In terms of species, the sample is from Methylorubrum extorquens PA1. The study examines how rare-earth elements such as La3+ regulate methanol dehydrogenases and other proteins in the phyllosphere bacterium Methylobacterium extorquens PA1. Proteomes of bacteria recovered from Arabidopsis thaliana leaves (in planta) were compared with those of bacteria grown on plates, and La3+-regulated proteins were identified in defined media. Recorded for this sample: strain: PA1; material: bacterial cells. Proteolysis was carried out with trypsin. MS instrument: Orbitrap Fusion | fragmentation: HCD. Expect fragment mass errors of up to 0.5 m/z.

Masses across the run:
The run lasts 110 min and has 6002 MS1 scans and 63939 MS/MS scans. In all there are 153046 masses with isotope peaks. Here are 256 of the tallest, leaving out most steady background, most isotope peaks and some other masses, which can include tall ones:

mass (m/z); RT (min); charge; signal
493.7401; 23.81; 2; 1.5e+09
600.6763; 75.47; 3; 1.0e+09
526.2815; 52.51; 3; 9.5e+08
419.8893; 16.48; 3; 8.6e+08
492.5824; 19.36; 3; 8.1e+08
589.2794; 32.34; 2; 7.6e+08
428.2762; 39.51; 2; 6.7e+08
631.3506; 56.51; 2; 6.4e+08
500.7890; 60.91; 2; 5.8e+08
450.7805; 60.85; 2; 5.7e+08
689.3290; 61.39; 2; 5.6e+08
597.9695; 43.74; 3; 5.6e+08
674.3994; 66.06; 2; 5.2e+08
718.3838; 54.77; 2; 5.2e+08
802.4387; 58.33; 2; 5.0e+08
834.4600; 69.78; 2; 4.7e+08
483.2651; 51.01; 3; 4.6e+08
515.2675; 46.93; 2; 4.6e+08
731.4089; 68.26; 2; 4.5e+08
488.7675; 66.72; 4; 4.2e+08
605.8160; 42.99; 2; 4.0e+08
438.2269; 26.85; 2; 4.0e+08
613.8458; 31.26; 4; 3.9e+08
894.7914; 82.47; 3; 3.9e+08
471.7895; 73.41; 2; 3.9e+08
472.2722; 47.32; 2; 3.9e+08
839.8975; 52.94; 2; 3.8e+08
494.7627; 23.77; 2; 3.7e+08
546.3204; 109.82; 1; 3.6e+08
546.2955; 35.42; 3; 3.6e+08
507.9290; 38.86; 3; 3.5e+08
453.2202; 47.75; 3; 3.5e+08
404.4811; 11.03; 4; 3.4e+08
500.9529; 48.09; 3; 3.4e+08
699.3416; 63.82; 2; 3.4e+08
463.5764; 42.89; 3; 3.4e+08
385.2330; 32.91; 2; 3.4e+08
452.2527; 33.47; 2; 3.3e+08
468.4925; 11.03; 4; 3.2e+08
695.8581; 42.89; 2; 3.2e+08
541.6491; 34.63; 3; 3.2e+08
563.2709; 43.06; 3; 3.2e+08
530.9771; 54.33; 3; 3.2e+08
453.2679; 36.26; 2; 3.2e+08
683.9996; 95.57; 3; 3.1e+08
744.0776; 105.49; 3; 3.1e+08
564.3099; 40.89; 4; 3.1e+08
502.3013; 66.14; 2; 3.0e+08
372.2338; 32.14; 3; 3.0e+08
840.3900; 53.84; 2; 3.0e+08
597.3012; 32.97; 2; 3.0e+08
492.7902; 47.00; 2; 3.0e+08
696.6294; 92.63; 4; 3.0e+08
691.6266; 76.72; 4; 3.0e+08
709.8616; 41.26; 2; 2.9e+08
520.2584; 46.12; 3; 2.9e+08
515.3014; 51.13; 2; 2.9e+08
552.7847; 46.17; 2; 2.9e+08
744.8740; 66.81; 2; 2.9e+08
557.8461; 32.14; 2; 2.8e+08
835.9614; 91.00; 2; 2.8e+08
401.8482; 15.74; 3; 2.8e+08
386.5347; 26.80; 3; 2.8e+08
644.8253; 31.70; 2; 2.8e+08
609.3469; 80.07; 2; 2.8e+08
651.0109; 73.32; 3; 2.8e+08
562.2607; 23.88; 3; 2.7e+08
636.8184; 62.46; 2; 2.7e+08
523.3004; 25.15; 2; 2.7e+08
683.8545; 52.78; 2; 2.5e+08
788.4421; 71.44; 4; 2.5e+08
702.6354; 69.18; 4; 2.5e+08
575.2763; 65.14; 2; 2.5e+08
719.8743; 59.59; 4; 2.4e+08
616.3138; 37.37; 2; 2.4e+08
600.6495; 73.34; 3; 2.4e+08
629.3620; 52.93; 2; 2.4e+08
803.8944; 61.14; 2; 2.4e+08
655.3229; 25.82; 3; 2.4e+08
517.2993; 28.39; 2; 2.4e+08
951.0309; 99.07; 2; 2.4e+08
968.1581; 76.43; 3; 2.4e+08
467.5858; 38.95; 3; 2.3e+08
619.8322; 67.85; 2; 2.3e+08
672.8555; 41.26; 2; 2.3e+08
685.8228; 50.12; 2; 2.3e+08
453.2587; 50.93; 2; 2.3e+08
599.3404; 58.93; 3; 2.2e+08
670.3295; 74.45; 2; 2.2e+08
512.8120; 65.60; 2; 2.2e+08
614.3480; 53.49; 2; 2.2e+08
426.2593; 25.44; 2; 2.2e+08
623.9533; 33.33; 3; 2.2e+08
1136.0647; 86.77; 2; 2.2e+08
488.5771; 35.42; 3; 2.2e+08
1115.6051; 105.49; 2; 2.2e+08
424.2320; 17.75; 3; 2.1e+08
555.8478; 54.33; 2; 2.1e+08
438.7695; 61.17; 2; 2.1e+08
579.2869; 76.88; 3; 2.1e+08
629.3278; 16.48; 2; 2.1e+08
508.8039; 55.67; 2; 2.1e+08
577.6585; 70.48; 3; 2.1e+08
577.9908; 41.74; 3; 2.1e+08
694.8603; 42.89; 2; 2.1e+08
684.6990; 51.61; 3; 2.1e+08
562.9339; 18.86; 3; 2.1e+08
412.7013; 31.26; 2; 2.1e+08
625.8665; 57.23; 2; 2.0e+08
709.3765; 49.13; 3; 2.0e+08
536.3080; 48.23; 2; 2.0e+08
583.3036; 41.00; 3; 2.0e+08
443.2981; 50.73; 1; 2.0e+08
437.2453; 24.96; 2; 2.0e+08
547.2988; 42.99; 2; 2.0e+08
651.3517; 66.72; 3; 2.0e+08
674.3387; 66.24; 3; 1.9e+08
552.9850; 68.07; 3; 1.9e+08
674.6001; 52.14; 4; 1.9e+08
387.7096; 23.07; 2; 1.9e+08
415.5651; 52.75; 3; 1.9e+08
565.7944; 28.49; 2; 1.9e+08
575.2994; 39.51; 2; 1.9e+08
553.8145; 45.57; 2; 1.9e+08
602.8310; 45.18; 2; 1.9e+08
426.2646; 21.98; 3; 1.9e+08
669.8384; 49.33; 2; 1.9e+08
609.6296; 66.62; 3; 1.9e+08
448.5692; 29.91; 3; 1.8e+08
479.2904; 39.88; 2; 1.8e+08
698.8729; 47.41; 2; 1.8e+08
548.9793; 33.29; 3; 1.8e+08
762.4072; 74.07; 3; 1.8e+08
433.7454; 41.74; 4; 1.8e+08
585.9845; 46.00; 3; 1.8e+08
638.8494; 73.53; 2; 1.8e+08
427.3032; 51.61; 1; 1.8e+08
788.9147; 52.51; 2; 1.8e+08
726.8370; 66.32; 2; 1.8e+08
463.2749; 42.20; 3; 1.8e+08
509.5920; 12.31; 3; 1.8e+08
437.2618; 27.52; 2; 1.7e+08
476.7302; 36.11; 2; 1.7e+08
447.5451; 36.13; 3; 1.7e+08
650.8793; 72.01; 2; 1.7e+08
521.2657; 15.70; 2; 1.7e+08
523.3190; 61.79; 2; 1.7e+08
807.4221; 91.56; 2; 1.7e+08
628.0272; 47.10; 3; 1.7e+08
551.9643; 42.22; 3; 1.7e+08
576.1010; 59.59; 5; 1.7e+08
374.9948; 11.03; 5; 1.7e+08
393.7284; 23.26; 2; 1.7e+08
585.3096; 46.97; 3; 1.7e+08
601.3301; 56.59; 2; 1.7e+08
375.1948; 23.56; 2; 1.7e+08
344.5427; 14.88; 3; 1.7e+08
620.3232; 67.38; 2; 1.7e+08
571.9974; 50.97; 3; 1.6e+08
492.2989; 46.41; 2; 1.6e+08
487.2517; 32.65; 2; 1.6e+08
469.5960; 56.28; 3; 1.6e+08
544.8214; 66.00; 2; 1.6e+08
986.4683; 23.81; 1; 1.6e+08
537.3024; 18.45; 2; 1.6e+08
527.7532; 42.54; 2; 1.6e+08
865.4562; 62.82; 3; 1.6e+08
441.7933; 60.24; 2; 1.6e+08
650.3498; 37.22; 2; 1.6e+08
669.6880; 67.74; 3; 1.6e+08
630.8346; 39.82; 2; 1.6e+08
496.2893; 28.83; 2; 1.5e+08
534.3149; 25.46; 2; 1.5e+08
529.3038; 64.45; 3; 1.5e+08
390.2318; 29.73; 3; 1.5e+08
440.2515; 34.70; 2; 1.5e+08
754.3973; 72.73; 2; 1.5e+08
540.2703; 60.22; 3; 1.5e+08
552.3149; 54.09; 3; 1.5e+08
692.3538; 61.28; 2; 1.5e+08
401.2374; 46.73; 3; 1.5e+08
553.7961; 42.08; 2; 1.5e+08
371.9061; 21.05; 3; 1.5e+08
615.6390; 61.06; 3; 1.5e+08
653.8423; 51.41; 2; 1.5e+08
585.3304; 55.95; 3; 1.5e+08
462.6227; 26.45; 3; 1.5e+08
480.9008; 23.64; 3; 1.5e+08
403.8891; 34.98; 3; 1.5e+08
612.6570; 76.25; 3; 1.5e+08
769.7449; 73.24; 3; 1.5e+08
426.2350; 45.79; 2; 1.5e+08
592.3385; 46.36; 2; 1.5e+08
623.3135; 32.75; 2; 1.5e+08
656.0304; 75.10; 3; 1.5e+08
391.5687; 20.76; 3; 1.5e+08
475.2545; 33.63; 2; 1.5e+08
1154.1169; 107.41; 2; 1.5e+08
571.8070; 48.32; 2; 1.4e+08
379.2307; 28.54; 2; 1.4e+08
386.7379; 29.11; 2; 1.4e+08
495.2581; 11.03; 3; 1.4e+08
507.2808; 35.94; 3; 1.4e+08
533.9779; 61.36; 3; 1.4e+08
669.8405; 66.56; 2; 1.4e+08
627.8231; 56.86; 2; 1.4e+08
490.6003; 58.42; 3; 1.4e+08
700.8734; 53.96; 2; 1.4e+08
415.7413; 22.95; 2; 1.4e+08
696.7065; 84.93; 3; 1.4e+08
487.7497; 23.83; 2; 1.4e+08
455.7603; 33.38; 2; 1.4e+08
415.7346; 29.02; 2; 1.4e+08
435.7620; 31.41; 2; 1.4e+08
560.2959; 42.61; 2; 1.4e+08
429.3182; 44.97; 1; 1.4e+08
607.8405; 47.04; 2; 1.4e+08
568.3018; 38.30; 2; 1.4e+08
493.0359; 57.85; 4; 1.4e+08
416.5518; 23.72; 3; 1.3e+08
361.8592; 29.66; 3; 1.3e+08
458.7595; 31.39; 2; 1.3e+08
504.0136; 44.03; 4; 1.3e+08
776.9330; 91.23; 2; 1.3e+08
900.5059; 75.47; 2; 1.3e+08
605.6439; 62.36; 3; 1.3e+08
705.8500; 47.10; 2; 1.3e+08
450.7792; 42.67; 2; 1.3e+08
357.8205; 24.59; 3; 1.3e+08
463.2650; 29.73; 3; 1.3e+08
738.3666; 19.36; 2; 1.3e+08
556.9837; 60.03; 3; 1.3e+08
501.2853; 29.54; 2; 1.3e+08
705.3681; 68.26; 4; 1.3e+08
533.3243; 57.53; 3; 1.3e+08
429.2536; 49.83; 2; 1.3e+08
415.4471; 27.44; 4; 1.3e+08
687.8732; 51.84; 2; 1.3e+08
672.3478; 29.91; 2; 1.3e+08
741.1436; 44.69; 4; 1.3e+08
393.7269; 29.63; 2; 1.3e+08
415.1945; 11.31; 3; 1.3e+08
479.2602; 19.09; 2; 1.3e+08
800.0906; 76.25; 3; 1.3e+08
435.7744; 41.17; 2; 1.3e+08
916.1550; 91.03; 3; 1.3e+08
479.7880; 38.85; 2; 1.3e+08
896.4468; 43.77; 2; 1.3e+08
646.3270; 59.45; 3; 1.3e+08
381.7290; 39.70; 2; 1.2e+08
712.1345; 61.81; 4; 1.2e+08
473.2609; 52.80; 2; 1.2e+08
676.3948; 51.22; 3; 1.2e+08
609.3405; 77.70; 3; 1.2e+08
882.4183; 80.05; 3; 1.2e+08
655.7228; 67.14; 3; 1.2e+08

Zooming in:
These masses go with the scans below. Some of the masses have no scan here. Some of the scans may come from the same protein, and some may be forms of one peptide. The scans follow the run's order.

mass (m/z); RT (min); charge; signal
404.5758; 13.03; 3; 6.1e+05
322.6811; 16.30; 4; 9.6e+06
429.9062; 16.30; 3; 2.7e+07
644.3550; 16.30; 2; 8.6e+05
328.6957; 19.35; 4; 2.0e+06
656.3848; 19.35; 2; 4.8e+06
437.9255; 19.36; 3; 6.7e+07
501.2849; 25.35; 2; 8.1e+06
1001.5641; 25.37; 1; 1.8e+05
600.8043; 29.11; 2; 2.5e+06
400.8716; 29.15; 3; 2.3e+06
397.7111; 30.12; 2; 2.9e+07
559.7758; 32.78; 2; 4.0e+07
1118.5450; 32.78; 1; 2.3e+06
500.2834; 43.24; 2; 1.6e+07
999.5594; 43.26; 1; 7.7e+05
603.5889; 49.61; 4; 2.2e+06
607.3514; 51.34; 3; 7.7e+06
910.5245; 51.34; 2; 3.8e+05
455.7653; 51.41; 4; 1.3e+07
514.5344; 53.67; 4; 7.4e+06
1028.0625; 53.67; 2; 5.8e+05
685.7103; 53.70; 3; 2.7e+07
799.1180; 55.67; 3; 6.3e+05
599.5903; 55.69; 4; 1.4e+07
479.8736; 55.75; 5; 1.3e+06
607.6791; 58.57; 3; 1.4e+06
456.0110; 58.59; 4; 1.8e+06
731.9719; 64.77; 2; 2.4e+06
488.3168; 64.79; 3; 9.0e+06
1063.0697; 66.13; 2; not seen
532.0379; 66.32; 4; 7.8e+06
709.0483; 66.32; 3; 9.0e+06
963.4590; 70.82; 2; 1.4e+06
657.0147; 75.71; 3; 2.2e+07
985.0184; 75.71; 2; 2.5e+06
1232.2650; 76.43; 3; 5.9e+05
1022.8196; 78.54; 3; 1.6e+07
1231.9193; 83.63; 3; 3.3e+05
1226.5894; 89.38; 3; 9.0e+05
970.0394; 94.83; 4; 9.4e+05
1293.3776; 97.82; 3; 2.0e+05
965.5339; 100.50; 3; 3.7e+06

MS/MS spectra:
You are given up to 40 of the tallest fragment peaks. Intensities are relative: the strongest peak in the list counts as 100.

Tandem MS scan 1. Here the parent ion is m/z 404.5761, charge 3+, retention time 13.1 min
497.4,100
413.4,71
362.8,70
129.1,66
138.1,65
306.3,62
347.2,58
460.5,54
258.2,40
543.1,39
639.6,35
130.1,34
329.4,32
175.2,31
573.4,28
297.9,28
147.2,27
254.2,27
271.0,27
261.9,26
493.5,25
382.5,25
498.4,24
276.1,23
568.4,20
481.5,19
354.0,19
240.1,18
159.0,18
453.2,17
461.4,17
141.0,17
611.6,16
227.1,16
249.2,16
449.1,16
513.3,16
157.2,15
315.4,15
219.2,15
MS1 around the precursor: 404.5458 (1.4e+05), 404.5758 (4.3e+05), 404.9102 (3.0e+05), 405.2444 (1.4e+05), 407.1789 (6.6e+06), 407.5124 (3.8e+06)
Leading candidate: RPKDAAIIAEK
Estimated probability: 0.99
Lower-ranked matches: none in contention
Marked peaks: b4 = 497.4, a1 or y1-H2O = 129.1, y3 = 347.2, y4 = 460.5, b6 = 639.6, y5 = 573.4, y1 = 147.2, b2 = 254.2, b3 = 382.5, b4 iso1 = 498.4, y2 = 276.1, b5 = 568.4, y4 iso1 = 461.4, b4++ = 249.2

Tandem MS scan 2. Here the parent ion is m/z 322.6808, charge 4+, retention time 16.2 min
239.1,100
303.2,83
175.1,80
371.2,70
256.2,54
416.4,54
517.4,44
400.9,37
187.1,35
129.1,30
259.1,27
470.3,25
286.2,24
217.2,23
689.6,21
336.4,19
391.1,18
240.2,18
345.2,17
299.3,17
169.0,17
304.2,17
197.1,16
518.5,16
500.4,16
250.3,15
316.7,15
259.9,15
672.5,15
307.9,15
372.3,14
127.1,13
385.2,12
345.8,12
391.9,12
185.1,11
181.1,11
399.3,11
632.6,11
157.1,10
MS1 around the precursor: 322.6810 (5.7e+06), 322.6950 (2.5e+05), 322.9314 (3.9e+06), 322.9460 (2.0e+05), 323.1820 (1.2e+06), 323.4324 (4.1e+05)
Leading candidate: VRVDEGDTIKR
Estimated probability: 0.99
Lower-ranked matches: none in contention
Marked peaks: y2 = 303.2, y1 = 175.1, b2 = 256.2, y3 = 416.4, y4 = 517.4, b4 = 470.3, y6 = 689.6, y6++ or y9+++ = 345.2, y4 iso1 = 518.5, y4-NH3 = 500.4, y5++ = 316.7, y3-NH3 = 399.3, y1-H2O = 157.1

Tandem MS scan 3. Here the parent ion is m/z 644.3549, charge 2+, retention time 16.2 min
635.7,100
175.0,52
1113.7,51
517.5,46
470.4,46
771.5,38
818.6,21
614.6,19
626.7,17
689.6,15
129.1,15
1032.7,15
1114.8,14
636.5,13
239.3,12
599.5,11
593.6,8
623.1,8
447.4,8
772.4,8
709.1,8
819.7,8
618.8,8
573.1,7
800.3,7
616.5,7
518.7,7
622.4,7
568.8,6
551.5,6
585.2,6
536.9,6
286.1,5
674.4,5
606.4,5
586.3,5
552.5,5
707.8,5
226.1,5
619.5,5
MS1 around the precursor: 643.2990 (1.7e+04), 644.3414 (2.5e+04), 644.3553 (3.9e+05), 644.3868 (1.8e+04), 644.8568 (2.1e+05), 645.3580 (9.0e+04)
Same neutral mass as scan 2, in a different charge state and at about the same time. Recurring here: that scan's b4, y4 and y6.
Leading candidate: VRVDEGDTIKR
Estimated probability: 0.99
Lower-ranked matches: none in contention
Marked peaks: precursor-H2O++ = 635.7, b10 = 1113.7, y4 = 517.5, b4 = 470.4, b7 = 771.5, y7 = 818.6, y6 = 689.6, y9 = 1032.7, b10 iso1 = 1114.8, b2-NH3 = 239.3, b5 = 599.5, b7 iso1 = 772.4, y7 iso1 = 819.7, y4 iso1 = 518.7

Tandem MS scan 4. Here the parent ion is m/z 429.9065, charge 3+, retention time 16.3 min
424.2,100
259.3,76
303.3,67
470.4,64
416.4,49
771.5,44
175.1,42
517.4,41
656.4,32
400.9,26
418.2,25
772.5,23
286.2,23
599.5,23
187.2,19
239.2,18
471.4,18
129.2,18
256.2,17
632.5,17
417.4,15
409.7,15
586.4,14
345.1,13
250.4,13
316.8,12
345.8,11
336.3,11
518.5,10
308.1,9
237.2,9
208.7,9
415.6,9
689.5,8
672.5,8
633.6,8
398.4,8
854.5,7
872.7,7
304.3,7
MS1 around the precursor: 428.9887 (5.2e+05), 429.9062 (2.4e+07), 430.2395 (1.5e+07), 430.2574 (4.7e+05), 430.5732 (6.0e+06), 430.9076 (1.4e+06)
Same neutral mass as scan 3, at another charge and at about the same time. Recurring here: that scan's b4, b5, b7, y4 and y6.
Leading candidate: VRVDEGDTIKR
Estimated probability: 0.99
Lower-ranked matches: none in contention
Marked peaks: precursor-H2O+++ = 424.2, y4++ = 259.3, y2 = 303.3, b4 = 470.4, y3 = 416.4, b7 = 771.5, y1 = 175.1, y4 = 517.4, b6 = 656.4, y7-H2O++ = 400.9, b7 iso1 = 772.5, y2-NH3 = 286.2, b5 = 599.5, b2-NH3 = 239.2, b4 iso1 = 471.4, b2 = 256.2, y5 = 632.5, y3 iso1 = 417.4, y7++ = 409.7, y6++ or y9+++ = 345.1, y5++ = 316.8, y6-H2O++ = 336.3, y4 iso1 = 518.5, y3++ = 208.7, y6 = 689.5, y6-NH3 = 672.5, y5 iso1 = 633.6, y3-H2O = 398.4, b8-H2O = 854.5

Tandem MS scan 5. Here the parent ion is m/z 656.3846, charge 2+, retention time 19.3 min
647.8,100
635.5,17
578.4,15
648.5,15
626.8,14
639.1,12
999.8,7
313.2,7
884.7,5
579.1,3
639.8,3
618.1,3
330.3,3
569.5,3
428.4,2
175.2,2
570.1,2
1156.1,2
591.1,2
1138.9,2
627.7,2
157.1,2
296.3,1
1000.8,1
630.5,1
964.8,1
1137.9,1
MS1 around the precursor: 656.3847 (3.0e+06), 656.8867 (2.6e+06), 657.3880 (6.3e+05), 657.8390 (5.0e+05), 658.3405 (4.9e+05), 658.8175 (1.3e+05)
Leading candidate: RRDNLILQQR
Estimated probability: 0.90
Lower-ranked matches: none in contention
Marked peaks: precursor-H2O++ = 647.8, y9++ = 578.4, y8 = 999.8, b2 = 313.2, y7 = 884.7, b3 = 428.4, y1 = 175.2, b2-NH3 = 296.3, y8 iso1 = 1000.8

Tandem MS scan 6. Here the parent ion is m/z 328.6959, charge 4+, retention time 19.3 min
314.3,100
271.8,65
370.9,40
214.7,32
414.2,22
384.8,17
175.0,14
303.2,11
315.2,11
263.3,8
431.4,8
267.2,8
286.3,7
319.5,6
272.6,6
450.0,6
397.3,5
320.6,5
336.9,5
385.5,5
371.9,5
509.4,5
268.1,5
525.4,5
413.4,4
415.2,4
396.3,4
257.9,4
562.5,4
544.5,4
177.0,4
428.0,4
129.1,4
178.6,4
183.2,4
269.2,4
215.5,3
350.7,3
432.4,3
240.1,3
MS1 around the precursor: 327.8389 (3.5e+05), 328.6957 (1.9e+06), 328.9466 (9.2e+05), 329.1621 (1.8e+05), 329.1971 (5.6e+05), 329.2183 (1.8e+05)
Leading candidate: RRDNLILQQR
Estimated probability: 0.99
Lower-ranked matches: none in contention
Marked peaks: b4++ = 271.8, b3++ = 214.7, y3-NH3 = 414.2, b6++ = 384.8, y1 = 175.0, y2 = 303.2, y3 = 431.4, y3-NH3 iso1 = 415.2, a1 = 129.1

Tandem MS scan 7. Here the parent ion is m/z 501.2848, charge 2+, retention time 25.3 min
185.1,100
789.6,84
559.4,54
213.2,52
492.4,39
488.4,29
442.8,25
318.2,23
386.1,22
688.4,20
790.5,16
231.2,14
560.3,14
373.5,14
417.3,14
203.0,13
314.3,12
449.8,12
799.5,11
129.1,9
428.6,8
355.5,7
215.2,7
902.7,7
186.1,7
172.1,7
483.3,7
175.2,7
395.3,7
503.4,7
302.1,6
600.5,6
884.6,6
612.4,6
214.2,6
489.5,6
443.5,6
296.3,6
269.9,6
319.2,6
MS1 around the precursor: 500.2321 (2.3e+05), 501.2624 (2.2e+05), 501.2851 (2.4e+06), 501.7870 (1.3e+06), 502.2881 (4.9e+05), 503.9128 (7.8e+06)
Leading candidate: VLTEAAVNGK
Estimated probability: 0.99
Lower-ranked matches: none in contention
Marked peaks: a2 = 185.1, y8 = 789.6, y6 = 559.4, b2 = 213.2, precursor-H2O++ = 492.4, y5 = 488.4, y9-H2O++ = 442.8, y3 = 318.2, y7 = 688.4, y8 iso1 = 790.5, y6 iso1 = 560.3, y4 = 417.3, b3 = 314.3, y1-H2O = 129.1, y9 = 902.7, y8++ = 395.3, y9-H2O = 884.6, y5 iso1 = 489.5, b3-H2O = 296.3

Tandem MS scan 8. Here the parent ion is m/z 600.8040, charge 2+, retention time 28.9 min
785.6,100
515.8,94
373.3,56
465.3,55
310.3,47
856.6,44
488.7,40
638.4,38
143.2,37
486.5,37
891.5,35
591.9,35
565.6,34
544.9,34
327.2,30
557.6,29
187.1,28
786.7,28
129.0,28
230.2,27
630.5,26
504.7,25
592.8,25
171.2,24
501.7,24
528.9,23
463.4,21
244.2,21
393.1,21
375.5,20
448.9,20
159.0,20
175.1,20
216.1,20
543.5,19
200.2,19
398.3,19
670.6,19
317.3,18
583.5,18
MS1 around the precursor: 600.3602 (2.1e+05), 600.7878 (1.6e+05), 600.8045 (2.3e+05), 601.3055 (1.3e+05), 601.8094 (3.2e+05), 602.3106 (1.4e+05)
Leading candidate: SGSIAFGRDYK
Estimated probability: 0.99
Lower-ranked matches: none in contention
Marked peaks: y6 = 785.6, y2 = 310.3, y7 = 856.6, y5 = 638.4, b9 = 891.5, precursor-H2O++ = 591.9, b4-H2O = 327.2, y10++ = 557.6, y6 iso1 = 786.7, y9++ = 528.9, b5-H2O = 398.3, a4 = 317.3

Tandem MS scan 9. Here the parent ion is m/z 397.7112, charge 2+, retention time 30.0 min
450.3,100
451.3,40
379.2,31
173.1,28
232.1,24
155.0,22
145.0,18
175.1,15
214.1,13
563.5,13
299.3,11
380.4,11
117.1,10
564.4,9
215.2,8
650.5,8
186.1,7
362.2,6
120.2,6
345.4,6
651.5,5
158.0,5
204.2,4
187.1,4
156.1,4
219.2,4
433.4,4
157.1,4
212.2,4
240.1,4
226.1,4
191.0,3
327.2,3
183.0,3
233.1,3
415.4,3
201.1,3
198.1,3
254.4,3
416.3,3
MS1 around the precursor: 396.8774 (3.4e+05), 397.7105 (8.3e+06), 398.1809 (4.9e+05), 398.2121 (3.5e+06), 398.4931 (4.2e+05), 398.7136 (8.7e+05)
Leading candidate: SGSIAFGR
Estimated probability: 0.99
Lower-ranked matches: none in contention
Marked peaks: y4 = 450.3, y4 iso1 = 451.3, y3 = 379.2, b3 or y2 = 232.1, b2 = 145.0, y1 = 175.1, b3-H2O or y2-H2O = 214.1, y5 or b6 = 563.5, y3 iso1 = 380.4, a2 = 117.1, y6 = 650.5, y3-NH3 = 362.2, imm. F = 120.2, a3 = 204.2, b4-H2O = 327.2

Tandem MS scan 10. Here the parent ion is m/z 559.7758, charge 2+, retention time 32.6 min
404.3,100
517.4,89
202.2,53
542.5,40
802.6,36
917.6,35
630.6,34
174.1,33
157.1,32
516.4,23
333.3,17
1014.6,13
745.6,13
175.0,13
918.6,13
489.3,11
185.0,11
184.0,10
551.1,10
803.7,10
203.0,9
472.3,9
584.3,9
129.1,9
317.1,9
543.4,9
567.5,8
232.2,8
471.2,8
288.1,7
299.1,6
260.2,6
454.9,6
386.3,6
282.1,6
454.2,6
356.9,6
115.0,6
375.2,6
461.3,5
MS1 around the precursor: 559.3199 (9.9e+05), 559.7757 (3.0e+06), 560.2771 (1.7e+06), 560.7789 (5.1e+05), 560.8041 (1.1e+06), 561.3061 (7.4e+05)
Leading candidate: NSDGDLIATGR
Estimated probability: 0.99
Lower-ranked matches: none in contention
Marked peaks: y4 = 404.3, y5 = 517.4, b2 = 202.2, y8 = 802.6, y9 = 917.6, y6 = 630.6, y3 = 333.3, y7 = 745.6, y9 iso1 = 918.6, b5 = 489.3, precursor-H2O++ = 551.1, y8 iso1 = 803.7, b5-NH3 = 472.3, b6-H2O = 584.3, b3 = 317.1, y2 = 232.2, b5-H2O = 471.2, b3-H2O = 299.1, y4-H2O = 386.3, a5 = 461.3

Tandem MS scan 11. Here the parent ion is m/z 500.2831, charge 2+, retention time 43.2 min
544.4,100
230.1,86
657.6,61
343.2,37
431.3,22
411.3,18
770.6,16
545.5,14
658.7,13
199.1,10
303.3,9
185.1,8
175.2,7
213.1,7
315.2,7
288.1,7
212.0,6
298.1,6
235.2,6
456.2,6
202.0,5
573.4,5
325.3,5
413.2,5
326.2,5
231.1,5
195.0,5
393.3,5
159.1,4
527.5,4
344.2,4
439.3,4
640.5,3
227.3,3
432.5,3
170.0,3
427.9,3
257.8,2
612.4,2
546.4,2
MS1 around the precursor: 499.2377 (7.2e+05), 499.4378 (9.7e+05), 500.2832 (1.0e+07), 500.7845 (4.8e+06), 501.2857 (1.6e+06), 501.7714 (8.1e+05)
Compared with scan 6, the neutral mass is about 312.20 Da lighter. Shared peaks include that scan's y1, y2 and y3.
Leading candidate: DNLILQQR
Estimated probability: 0.99
Lower-ranked matches: none in contention
Marked peaks: y4 = 544.4, b2 = 230.1, y5 = 657.6, b3 = 343.2, y3 = 431.3, y6 = 770.6, y4 iso1 = 545.5, y5 iso1 = 658.7, y2 = 303.3, y1 = 175.2, b2-NH3 = 213.1, b4 = 456.2, b3-H2O = 325.3, y4-NH3 = 527.5, b4-NH3 = 439.3, y5-NH3 = 640.5, y3 iso1 = 432.5

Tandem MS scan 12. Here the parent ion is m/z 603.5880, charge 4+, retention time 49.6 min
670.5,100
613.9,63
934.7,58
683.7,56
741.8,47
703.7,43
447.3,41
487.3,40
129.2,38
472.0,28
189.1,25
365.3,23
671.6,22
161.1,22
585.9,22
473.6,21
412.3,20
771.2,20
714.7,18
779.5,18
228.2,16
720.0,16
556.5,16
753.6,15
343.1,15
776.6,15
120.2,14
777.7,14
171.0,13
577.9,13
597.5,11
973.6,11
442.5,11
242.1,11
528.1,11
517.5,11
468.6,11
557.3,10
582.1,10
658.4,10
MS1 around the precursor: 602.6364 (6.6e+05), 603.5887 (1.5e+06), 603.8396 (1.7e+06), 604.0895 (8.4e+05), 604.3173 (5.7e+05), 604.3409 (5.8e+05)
Leading candidate: TSDLKPAM[Oxidation]LVLDQDGKPVKLAR
Estimated probability: 0.99
Lower-ranked matches: none in contention
Marked peaks: y12++ = 670.5, y11++ = 613.9, y6 = 683.7, y20+++ = 741.8, y19+++ = 703.7, y12+++ = 447.3, y4 = 487.3, b2 = 189.1, a2 = 161.1, y21+++ = 771.2, b13++ = 714.7, y2-H2O = 228.2, y13++ = 720.0, y10++ = 556.5, y14++ = 776.6, b9 = 973.6

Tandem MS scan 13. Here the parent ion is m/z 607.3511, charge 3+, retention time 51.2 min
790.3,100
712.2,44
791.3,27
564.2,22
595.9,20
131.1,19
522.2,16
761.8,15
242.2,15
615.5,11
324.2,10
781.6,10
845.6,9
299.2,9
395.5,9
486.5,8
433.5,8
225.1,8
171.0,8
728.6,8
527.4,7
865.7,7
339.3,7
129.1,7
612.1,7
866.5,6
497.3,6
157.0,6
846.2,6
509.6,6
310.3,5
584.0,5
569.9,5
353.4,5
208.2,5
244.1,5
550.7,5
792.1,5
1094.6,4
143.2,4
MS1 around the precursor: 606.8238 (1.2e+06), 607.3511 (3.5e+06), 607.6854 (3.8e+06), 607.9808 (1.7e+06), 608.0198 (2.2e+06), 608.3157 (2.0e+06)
Leading candidate: LQGVSINDKHIEVIVR
Estimated probability: 0.99
Lower-ranked matches: none in contention
Marked peaks: y14++ = 790.3, y12++ = 712.2, y13++ = 761.8, b2 = 242.2, y5 = 615.5, b3 = 299.2, y4 = 486.5, y7++ = 433.5, y6 = 728.6, y7 = 865.7, y10++ = 612.1, y8++ = 497.3, y15+++ = 569.9

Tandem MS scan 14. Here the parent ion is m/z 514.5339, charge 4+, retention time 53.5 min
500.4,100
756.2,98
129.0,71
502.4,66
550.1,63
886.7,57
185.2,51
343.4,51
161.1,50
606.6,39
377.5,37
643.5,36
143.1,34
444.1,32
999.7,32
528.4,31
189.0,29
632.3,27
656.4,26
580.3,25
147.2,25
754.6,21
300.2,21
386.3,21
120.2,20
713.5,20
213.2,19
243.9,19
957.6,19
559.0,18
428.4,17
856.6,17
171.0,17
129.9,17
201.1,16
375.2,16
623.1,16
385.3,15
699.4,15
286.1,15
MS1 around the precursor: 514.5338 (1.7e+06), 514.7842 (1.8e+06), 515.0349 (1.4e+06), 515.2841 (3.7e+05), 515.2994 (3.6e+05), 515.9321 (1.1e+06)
Leading candidate: TSDLKPAMLVLDQDGKPVK
Estimated probability: 0.99
Lower-ranked matches: none in contention
Marked peaks: y9++ = 500.4, y14++ = 756.2, y10++ = 550.1, y8 = 886.7, y3 = 343.4, a2 = 161.1, y11++ = 606.6, y6 = 643.5, y8++ = 444.1, y9 = 999.7, y5 = 528.4, y1 = 147.2, y7-NH3 = 754.6, y7++ = 386.3, b7 = 713.5, b9 = 957.6, y17+++ = 623.1

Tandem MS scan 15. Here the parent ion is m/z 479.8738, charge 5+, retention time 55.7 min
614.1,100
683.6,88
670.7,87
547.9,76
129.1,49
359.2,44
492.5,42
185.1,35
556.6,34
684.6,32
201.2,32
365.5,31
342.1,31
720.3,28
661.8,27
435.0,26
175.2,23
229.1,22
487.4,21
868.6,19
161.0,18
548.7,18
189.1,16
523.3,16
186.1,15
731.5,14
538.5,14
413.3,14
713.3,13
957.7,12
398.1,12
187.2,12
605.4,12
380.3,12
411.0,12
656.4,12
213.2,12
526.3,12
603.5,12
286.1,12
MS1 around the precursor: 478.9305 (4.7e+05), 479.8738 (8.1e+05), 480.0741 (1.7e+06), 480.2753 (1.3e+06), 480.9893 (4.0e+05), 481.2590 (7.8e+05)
Against scan 12, this peptide measures about 15.99 Da lighter. Shared peaks include that scan's b2, y4, y6, y10++, y11++, y12++ and y13++. Shifted by that mass: that scan's b9 to 957.7.
Leading candidate: TSDLKPAMLVLDQDGKPVKLAR
Estimated probability: 0.99
Lower-ranked matches: none in contention
Marked peaks: y11++ = 614.1, y6 = 683.6, y12++ = 670.7, y3 = 359.2, y9++ = 492.5, y10++ = 556.6, y6 iso1 = 684.6, y13++ = 720.3, y8++ = 435.0, y1 = 175.2, y2-NH3 = 229.1, y4 = 487.4, y8 = 868.6, a2 = 161.0, b2 = 189.1, b7 = 713.3, b9 = 957.7, b3-H2O = 286.1

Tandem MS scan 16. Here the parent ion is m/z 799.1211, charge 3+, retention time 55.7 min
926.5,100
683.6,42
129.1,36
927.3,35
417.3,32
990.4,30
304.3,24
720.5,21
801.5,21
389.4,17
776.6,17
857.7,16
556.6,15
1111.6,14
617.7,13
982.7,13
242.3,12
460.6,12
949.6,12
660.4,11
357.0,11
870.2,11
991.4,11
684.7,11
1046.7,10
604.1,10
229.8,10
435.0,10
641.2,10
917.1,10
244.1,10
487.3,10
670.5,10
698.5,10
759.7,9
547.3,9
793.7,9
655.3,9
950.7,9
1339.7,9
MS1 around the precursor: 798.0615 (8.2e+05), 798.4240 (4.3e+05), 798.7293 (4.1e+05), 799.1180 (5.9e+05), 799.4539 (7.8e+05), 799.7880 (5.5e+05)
The same neutral mass as scan 15, at another charge and at about the same time. The peaks in common include scan 15's y4, y6, y8++, y10++ and y12++.
Leading candidate: TSDLKPAMLVLDQDGKPVKLAR
Estimated probability: 0.90
Lower-ranked matches: none in contention
Marked peaks: y17++ = 926.5, y6 = 683.6, b4 = 417.3, y18++ = 990.4, b3 = 304.3, a4 = 389.4, y14++ = 776.6, y10++ = 556.6, y6 iso1 = 684.7, y19++ = 1046.7, y8++ = 435.0, y17-H2O++ = 917.1, y4 = 487.3, y12++ = 670.5, y12 = 1339.7

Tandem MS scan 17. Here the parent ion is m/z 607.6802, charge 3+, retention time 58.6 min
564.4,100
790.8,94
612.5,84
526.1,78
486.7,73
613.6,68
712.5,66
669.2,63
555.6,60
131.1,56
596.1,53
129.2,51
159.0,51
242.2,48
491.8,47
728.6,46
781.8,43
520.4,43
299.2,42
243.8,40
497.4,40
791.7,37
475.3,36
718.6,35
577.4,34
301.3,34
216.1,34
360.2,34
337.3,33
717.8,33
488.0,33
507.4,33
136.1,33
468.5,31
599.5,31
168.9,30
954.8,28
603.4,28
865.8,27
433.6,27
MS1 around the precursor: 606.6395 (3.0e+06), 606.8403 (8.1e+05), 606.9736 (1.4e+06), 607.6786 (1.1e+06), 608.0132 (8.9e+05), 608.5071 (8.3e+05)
Relative to scan 13, the neutral mass is about 0.99 Da heavier. The peaks in common include scan 13's b2, b3, y6, y7, y7++, y8++, y10++ and y12++.
Leading candidate: LQGVSIN[Deamidated]DKHIEVIVR
Estimated probability: 0.98
Lower-ranked matches: none in contention
Marked peaks: y14++ = 790.8, y10++ = 612.5, y12++ = 712.5, y11++ = 669.2, b2 = 242.2, y6 = 728.6, b3 = 299.2, y8++ = 497.4, b13++ = 717.8, y10-H2O++ = 603.4, y7 = 865.8, y7++ = 433.6

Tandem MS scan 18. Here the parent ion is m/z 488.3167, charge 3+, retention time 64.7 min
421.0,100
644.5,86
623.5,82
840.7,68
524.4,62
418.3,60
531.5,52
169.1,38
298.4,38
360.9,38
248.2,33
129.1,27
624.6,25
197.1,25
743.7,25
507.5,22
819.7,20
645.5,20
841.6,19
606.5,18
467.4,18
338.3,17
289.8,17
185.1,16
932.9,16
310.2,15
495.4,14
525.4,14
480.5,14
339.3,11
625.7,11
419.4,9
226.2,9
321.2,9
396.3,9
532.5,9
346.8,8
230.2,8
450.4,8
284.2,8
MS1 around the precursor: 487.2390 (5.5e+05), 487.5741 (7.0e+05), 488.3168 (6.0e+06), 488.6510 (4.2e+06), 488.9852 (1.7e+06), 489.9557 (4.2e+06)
Leading candidate: KPIQGVPVLLGITK
Estimated probability: 0.99
Lower-ranked matches: none in contention
Marked peaks: y8++ = 421.0, y6 = 644.5, b6 = 623.5, y8 = 840.7, b5 = 524.4, y4 = 418.3, y5 = 531.5, b7++ = 360.9, y2 = 248.2, y1-H2O = 129.1, b6 iso1 = 624.6, y7 = 743.7, b5-NH3 = 507.5, b8 = 819.7, y6 iso1 = 645.5, y8 iso1 = 841.6, b6-NH3 = 606.5, b4 = 467.4, b5 iso1 = 525.4, y4 iso1 = 419.4, b2 = 226.2, y5 iso1 = 532.5, y2-H2O = 230.2, b4-NH3 = 450.4

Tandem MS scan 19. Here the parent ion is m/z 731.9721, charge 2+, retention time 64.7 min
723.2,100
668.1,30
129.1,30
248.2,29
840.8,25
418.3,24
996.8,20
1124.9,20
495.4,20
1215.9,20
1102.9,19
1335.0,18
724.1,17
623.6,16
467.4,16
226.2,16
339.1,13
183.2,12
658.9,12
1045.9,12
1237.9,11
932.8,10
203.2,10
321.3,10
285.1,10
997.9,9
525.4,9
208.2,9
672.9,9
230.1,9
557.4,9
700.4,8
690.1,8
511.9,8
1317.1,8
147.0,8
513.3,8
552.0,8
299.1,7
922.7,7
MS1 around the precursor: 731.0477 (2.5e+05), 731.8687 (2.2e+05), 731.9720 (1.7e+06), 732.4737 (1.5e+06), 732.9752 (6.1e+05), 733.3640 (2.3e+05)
The same neutral mass as scan 18, at another charge and at about the same time. Shared peaks include scan 18's b2, b4, b6, y2, y4 and y8.
Leading candidate: KPIQGVPVLLGITK
Estimated probability: 0.99
Lower-ranked matches: none in contention
Marked peaks: precursor-H2O++ = 723.2, y13++ = 668.1, y2 = 248.2, y8 = 840.8, y4 = 418.3, y10 = 996.8, y11 = 1124.9, b12 = 1215.9, b11 = 1102.9, y13 = 1335.0, b6 = 623.6, b4 = 467.4, b2 = 226.2, b10 = 1045.9, y12 = 1237.9, b9 = 932.8, b3-H2O = 321.3, y10 iso1 = 997.9, b2-H2O = 208.2, b13 = 1317.1, y1 = 147.0, y5-H2O = 513.3, b11++ = 552.0, y9-NH3 = 922.7

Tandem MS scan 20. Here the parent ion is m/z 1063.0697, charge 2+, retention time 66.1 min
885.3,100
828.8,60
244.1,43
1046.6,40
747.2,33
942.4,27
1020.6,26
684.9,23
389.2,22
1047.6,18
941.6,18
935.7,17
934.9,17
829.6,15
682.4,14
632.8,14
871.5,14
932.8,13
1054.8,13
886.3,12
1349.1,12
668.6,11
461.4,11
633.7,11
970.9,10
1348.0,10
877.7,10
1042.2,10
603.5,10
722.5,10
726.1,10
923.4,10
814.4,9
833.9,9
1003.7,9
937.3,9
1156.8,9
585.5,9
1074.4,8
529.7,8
Leading candidate: RLTLTPHDGSDAVEYLIPK
Estimated probability: 0.99
Lower-ranked matches: none in contention
Marked peaks: b16++ = 885.3, b15++ = 828.8, y2 = 244.1, b14++ = 747.2, b17++ = 941.6, b6 = 682.4, y8 = 932.8, y13++ = 722.5, b5 = 585.5

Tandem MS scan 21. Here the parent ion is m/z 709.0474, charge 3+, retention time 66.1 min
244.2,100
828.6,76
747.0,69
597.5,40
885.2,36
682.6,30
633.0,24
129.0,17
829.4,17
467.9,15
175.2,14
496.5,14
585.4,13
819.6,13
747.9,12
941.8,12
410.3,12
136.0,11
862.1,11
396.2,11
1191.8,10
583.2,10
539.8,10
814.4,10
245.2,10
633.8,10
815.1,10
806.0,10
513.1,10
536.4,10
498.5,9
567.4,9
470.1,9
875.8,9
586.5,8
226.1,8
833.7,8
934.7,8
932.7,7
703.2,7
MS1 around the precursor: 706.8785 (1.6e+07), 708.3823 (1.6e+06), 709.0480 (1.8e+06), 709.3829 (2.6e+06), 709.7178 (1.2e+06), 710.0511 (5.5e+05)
The same neutral mass as scan 20, in a different charge state and at about the same time. Recurring here: that scan's b5, b14++, b15++, b16++, b17++, y2 and y8.
Leading candidate: RLTLTPHDGSDAVEYLIPK
Estimated probability: 0.99
Lower-ranked matches: none in contention
Marked peaks: y2 = 244.2, b15++ = 828.6, b14++ = 747.0, b11++ = 597.5, b16++ = 885.2, b6 or b13++ = 682.6, b12++ = 633.0, b8++ = 467.9, b9++ = 496.5, b5 = 585.4, b7 or b15-H2O++ = 819.6, b17++ = 941.8, b7++ = 410.3, y11 = 1191.8, b10++ = 539.8, b14+++ = 498.5, b5-H2O = 567.4, y2-H2O = 226.1, b8 = 934.7, y8 = 932.7, precursor-H2O+++ = 703.2

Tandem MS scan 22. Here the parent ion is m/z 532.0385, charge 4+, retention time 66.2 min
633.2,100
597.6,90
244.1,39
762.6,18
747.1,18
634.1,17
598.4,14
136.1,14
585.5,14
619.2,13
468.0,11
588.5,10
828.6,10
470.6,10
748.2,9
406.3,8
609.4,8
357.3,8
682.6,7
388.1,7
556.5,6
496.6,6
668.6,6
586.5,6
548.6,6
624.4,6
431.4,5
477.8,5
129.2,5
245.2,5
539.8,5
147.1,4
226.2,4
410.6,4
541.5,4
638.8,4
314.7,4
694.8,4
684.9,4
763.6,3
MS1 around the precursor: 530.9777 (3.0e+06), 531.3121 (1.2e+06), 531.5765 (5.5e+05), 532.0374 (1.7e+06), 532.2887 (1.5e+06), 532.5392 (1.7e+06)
The same neutral mass as scan 20, at another charge and at about the same time. Recurring here: that scan's b5, b14++, b15++ and y2.
Leading candidate: RLTLTPHDGSDAVEYLIPK
Estimated probability: 0.99
Lower-ranked matches: none in contention
Marked peaks: b12++ = 633.2, b11++ = 597.6, y2 = 244.1, y6 = 762.6, b14++ = 747.1, b5 = 585.5, b8++ = 468.0, b11-H2O++ = 588.5, b15++ = 828.6, y4 = 470.6, y3 = 357.3, b9++ = 496.6, b5 iso1 = 586.5, y7++ = 431.4, b10++ = 539.8, y1 = 147.1, y2-H2O = 226.2, b7++ = 410.6, y6 iso1 = 763.6

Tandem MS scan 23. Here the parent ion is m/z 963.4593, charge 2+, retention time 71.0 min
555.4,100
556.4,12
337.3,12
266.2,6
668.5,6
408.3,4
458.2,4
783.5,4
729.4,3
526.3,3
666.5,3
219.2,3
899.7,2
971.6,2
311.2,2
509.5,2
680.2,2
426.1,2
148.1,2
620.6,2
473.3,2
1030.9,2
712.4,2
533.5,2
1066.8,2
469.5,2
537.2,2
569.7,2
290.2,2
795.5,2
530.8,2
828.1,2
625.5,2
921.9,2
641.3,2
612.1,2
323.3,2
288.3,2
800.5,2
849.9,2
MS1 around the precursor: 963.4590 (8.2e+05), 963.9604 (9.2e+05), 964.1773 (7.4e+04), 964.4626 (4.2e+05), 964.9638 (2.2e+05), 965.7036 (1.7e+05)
Leading candidate: SAENAANAAELSELPPAAAE
Estimated probability: 0.99
Lower-ranked matches: none in contention
Marked peaks: y6 = 555.4, y6 iso1 = 556.4, y7 = 668.5, y5 = 458.2, b9-NH3 = 783.5, b8 = 729.4, b6-H2O = 526.3, y2 = 219.2, y1 = 148.1, b5 = 473.3, b8-NH3 = 712.4, y3 = 290.2, b7-NH3 = 641.3

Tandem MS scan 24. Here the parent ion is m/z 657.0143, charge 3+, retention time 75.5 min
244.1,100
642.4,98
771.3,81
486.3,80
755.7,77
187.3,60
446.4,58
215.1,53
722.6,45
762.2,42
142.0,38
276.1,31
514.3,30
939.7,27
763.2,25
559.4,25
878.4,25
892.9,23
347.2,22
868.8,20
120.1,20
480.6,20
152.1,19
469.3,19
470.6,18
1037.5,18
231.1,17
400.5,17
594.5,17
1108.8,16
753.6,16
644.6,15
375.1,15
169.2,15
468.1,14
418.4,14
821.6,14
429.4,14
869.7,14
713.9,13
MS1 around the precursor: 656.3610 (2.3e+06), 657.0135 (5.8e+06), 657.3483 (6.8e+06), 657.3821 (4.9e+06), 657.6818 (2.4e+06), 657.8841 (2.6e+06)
Compared with scan 21, the neutral mass is about 156.10 Da lighter. Shared peaks include scan 21's y2. Shifted by that mass, divided by the ion's charge: that scan's b5 to 429.4 (b4 here), b9++ to 418.4 (b8++ here).
Leading candidate: LTLTPHDGSDAVEYLIPK
Estimated probability: 0.99
Lower-ranked matches: none in contention
Marked peaks: y2 = 244.1, y14++ = 771.3, a2 = 187.3, b2 = 215.1, y13++ = 722.6, y6 = 762.2, y14+++ = 514.3, y6 iso1 = 763.2, y16++ = 878.4, b10 = 1037.5, b8++ = 418.4, y15++ = 821.6, b4 = 429.4

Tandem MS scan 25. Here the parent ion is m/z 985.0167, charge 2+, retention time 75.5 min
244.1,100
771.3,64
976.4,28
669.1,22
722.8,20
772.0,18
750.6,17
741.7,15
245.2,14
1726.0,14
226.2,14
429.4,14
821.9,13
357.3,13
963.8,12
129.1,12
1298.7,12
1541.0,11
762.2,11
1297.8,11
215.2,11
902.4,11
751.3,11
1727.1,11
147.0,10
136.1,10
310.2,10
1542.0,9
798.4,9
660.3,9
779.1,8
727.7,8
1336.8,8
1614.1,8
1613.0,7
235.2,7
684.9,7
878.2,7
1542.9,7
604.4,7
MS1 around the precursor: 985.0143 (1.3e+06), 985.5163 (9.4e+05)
The same neutral mass as scan 24, in a different charge state and at about the same time. Shared peaks include scan 24's b2, b4, y2, y13++, y14++, y15++ and y16++.
Leading candidate: LTLTPHDGSDAVEYLIPK
Estimated probability: 0.99
Lower-ranked matches: none in contention
Marked peaks: y2 = 244.1, y14++ = 771.3, precursor-H2O++ = 976.4, b13++ = 669.1, y13++ = 722.8, a7 or b14++ = 750.6, b16 = 1726.0, y2-H2O = 226.2, b4 = 429.4, y15++ = 821.9, y3 = 357.3, y1-H2O = 129.1, y14 = 1541.0, y14-H2O++ or y6 = 762.2, b2 = 215.2, b16 iso1 = 1727.1, y1 = 147.0, imm. Y = 136.1, b3-H2O = 310.2, y14 iso1 = 1542.0, b13 = 1336.8, b15 iso1 = 1614.1, b15 = 1613.0, y16++ = 878.2, b12++ = 604.4

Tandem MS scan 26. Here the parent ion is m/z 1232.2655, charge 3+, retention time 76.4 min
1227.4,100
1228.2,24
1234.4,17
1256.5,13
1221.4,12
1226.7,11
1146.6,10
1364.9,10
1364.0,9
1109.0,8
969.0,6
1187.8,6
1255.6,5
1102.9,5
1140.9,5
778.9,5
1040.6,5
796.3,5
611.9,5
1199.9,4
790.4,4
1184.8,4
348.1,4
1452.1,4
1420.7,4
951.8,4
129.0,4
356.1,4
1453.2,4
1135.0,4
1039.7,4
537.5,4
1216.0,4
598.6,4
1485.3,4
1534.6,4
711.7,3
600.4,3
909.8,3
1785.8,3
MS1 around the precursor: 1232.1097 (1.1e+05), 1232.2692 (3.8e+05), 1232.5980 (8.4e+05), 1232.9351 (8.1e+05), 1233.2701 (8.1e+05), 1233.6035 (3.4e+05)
Leading candidate: QMLQKVEITDGGDSDILTGDQIDRTELADFNEK
Estimated probability: 0.60
Lower-ranked matches: none in contention
Marked peaks: y23++ = 1255.6, y1-H2O = 129.0, b3-NH3 = 356.1, y18++ = 1039.7

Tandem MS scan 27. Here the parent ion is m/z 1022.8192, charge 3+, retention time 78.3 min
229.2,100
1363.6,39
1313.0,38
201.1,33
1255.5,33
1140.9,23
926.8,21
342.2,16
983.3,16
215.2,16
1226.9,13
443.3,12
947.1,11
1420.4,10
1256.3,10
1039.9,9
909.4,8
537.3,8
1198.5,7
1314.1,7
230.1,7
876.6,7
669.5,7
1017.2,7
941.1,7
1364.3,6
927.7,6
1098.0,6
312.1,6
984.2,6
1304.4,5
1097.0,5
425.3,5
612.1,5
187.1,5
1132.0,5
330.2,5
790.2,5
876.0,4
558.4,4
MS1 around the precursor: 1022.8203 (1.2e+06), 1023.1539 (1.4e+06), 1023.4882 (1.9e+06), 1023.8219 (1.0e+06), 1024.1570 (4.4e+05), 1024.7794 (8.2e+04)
Leading candidate: VEITDGGDSDILTGDQIDRTELADFNEK
Estimated probability: 0.99
Lower-ranked matches: none in contention
Marked peaks: b2 = 229.2, y25++ = 1363.6, y24++ = 1313.0, a2 = 201.1, y23++ = 1255.5, y20++ = 1140.9, y16++ = 926.8, b3 = 342.2, y17++ = 983.3, y22++ = 1226.9, b4 = 443.3, y26+++ = 947.1, y18++ = 1039.9, y25+++ = 909.4, y4 = 537.3, y11++ = 669.5, y19++ = 1097.0, b4-H2O = 425.3, y13++ = 790.2, y15++ = 876.0, b5 = 558.4

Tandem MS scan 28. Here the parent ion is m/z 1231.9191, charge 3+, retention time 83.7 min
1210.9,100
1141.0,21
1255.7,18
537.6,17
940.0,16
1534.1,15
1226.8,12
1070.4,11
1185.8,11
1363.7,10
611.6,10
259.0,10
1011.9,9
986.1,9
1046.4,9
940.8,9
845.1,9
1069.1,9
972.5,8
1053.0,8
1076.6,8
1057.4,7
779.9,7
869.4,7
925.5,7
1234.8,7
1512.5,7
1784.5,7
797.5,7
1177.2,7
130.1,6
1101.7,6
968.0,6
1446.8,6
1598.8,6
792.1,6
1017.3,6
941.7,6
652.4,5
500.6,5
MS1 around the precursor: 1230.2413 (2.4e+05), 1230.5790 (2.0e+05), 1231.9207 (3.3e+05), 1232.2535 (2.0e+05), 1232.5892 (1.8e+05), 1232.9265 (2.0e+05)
Against scan 27, this peptide measures about 627.30 Da heavier. The peaks in common include scan 27's y20++ and y22++. Shifted by that mass: that scan's b4 to 1070.4 (b9 here), b5 to 1185.8 (b10 here).
Leading candidate: [Gln->pyro-Glu]-QM[Oxidation]LQKVEITDGGDSDILTGDQIDRTELADFNEK
Estimated probability: 0.90
Lower-ranked matches: none in contention
Marked peaks: y20++ = 1141.0, y28++ = 1534.1, y22++ = 1226.8, b9 = 1070.4, b10 = 1185.8, b2 = 259.0, b18++ = 972.5, b15-H2O = 1598.8, y5 = 652.4

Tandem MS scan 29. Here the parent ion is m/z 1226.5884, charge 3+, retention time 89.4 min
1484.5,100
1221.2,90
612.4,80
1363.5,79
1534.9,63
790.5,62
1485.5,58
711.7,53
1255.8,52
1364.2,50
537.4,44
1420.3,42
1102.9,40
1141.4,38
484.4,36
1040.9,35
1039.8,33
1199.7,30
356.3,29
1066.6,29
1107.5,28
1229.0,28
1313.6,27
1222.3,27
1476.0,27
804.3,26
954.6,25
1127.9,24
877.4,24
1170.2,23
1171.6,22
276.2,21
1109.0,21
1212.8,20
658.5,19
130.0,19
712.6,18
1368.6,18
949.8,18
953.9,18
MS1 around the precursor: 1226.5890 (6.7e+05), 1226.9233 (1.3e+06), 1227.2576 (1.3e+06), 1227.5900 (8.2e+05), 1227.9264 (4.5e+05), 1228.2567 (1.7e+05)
Against scan 27, this peptide measures about 611.31 Da heavier. Shared peaks include that scan's y4, y18++ and y25++.
Leading candidate: [Gln->pyro-Glu]-QMLQKVEITDGGDSDILTGDQIDRTELADFNEK
Estimated probability: 0.90
Lower-ranked matches: none in contention
Marked peaks: y27++ = 1484.5, b5 = 612.4, y25++ = 1363.5, b6 = 711.7, y4 = 537.4, b4 = 484.4, y18++ = 1039.8, b3 = 356.3, y9 = 1066.6, b23++ = 1229.0, y2 = 276.2, b6 iso1 = 712.6

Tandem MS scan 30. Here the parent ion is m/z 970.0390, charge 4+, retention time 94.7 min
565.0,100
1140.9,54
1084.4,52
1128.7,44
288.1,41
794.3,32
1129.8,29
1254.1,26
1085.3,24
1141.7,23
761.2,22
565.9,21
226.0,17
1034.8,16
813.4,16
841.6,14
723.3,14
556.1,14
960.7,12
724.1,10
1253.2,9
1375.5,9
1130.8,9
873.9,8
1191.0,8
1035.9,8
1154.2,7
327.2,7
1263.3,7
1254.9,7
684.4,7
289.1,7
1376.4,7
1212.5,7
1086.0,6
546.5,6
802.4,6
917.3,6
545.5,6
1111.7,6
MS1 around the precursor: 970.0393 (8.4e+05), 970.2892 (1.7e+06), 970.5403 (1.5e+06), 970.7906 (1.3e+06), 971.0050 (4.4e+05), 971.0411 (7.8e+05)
Leading candidate: VLTEAAVNGKVDTLDGLKENVIVGSLIPAGTGSLAADIR
Estimated probability: 0.90
Lower-ranked matches: none in contention
Marked peaks: y12++ = 565.0, b22++ = 1140.9, b21++ = 1084.4, y12 = 1128.7, y2 = 288.1, y12 iso1 = 1129.8, b22+++ = 761.2, b20++ = 1034.8, b21+++ = 723.3, y10 = 960.7, b25-H2O++ = 1253.2, b27++ = 1375.5, b7 = 684.4, y8 = 802.4, b27+++ = 917.3, y5 = 545.5

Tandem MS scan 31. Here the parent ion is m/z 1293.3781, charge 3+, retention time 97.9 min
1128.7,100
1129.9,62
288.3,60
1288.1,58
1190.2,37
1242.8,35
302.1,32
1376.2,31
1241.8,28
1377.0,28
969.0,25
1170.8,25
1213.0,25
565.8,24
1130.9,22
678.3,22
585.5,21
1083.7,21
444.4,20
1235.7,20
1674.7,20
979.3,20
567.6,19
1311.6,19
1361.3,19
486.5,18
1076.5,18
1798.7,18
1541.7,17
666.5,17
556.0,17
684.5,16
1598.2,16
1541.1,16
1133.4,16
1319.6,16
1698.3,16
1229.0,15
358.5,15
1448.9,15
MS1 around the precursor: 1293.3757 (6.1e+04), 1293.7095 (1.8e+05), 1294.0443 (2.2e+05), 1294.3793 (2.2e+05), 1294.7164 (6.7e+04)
Against scan 30, the neutral mass is about 0.99 Da heavier. Shared peaks include scan 30's b7, y2 and y12.
Leading candidate: VLTEAAVN[Deamidated]GKVDTLDGLKENVIVGSLIPAGTGSLAADIR
Estimated probability: 0.65
Lower-ranked matches: VLTEAAVNGKVDTLDGLKEN[Deamidated]VIVGSLIPAGTGSLAADIR [0.10]
Marked peaks, assuming the first: y12 = 1128.7, y2 = 288.3, b23++ = 1190.2, b27++ = 1376.2, y13 = 1241.8, b19-H2O++ = 969.0, a12 = 1170.8, b6 = 585.5, b11 = 1083.7, b38+++ = 1235.7, b7-H2O = 666.5, b7 = 684.5, y32++ = 1598.2, b26++ = 1319.6

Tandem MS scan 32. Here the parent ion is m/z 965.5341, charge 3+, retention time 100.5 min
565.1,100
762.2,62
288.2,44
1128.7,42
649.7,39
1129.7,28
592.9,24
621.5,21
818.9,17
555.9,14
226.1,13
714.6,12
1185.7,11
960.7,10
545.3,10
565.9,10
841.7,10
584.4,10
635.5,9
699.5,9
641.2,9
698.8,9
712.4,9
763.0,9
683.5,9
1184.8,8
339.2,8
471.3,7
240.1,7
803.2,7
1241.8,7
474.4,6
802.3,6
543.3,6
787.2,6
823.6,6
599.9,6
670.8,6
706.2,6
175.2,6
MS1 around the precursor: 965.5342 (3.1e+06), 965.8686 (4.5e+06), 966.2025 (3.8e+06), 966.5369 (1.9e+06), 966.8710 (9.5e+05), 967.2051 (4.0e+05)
Relative to scan 30, the neutral mass is about 982.55 Da lighter. The peaks in common include that scan's y2, y5, y10, y12 and y12++. Moved by the same mass, divided by the ion's charge: scan 30's b20++ to 543.3 (b10++ here), b21++ to 592.9 (b11++ here), b22++ to 649.7 (b12++ here).
Leading candidate: VDTLDGLKENVIVGSLIPAGTGSLAADIR
Estimated probability: 0.90
Lower-ranked matches: none in contention
Marked peaks: y12++ = 565.1, b15-H2O++ = 762.2, y2 = 288.2, y12 = 1128.7, b12++ = 649.7, y12 iso1 = 1129.7, b11++ = 592.9, y13++ = 621.5, b16-H2O++ or b16-NH3++ = 818.9, y10 = 960.7, y5 = 545.3, b13++ = 698.8, y15-H2O++ = 712.4, b11 = 1184.8, y13 = 1241.8, y4 = 474.4, b10++ = 543.3, y1 = 175.2

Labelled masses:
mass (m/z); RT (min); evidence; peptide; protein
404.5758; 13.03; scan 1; RPKDAAIIAEK; rpoC
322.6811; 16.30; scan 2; VRVDEGDTIKR; rpoC
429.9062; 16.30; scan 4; VRVDEGDTIKR; rpoC
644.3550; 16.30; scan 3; VRVDEGDTIKR; rpoC
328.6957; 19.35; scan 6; RRDNLILQQR; rpoC
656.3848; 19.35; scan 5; RRDNLILQQR; rpoC
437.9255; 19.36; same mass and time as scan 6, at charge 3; RRDNLILQQR; rpoC
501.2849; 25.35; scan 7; VLTEAAVNGK; rpoC
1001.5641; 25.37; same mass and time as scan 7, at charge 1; VLTEAAVNGK; rpoC
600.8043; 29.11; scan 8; SGSIAFGRDYK; rpoC
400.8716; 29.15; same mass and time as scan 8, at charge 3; SGSIAFGRDYK; rpoC
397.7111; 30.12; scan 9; SGSIAFGR; rpoC
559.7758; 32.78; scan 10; NSDGDLIATGR; rpoC
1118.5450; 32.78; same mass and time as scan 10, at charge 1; NSDGDLIATGR; rpoC
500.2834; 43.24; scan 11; DNLILQQR; rpoC
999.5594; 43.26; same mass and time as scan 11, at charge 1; DNLILQQR; rpoC
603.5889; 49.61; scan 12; TSDLKPAM[Oxidation]LVLDQDGKPVKLAR; rpoC
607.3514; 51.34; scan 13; LQGVSINDKHIEVIVR; rpoC
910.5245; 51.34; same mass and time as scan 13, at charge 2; LQGVSINDKHIEVIVR; rpoC
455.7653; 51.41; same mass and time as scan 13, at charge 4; LQGVSINDKHIEVIVR; rpoC
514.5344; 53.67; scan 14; TSDLKPAMLVLDQDGKPVK; rpoC
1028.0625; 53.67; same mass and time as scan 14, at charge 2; TSDLKPAMLVLDQDGKPVK; rpoC
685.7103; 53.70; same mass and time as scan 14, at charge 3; TSDLKPAMLVLDQDGKPVK; rpoC
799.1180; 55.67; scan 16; TSDLKPAMLVLDQDGKPVKLAR; rpoC
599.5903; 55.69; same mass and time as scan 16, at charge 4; TSDLKPAMLVLDQDGKPVKLAR; rpoC
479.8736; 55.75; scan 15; TSDLKPAMLVLDQDGKPVKLAR; rpoC
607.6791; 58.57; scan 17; LQGVSIN[Deamidated]DKHIEVIVR; rpoC
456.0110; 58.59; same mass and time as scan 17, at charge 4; LQGVSIN[Deamidated]DKHIEVIVR; rpoC
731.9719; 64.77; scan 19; KPIQGVPVLLGITK; rpoC
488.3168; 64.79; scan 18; KPIQGVPVLLGITK; rpoC
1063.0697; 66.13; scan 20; RLTLTPHDGSDAVEYLIPK; rpoC
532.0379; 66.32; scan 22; RLTLTPHDGSDAVEYLIPK; rpoC
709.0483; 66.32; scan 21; RLTLTPHDGSDAVEYLIPK; rpoC
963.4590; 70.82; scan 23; SAENAANAAELSELPPAAAE; rpoC
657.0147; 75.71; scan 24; LTLTPHDGSDAVEYLIPK; rpoC
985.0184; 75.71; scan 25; LTLTPHDGSDAVEYLIPK; rpoC
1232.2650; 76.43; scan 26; QMLQKVEITDGGDSDILTGDQIDRTELADFNEK (uncertain); rpoC, if the peptide is right
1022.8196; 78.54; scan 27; VEITDGGDSDILTGDQIDRTELADFNEK; rpoC
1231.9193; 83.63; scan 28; [Gln->pyro-Glu]-QM[Oxidation]LQKVEITDGGDSDILTGDQIDRTELADFNEK; rpoC
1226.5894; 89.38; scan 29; [Gln->pyro-Glu]-QMLQKVEITDGGDSDILTGDQIDRTELADFNEK; rpoC
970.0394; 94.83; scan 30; VLTEAAVNGKVDTLDGLKENVIVGSLIPAGTGSLAADIR; rpoC
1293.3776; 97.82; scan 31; VLTEAAVN[Deamidated]GKVDTLDGLKENVIVGSLIPAGTGSLAADIR (uncertain); rpoC, if the peptide is right
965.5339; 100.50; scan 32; VDTLDGLKENVIVGSLIPAGTGSLAADIR; rpoC

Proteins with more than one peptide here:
- Scans 1, 2, 3, 4, 5, 6, 7, 8, 9, 10, 11, 12, 13, 14, 15, 16, 17, 18, 19, 20, 21, 22, 23, 24, 25, 27, 28, 29, 30 and 32: 19 peptides of DNA-directed RNA polymerase subunit beta' (rpoC, A9W8N9, Methylorubrum extorquens). These scans cover residues 972-982, 1007-1017, 1074-1095, 1151-1172, 1176-1194, 1245-1293, 1300-1313, 1333-1371 and 1376-1405 of its 1405 residues. Scans 26 and 31 may belong here too.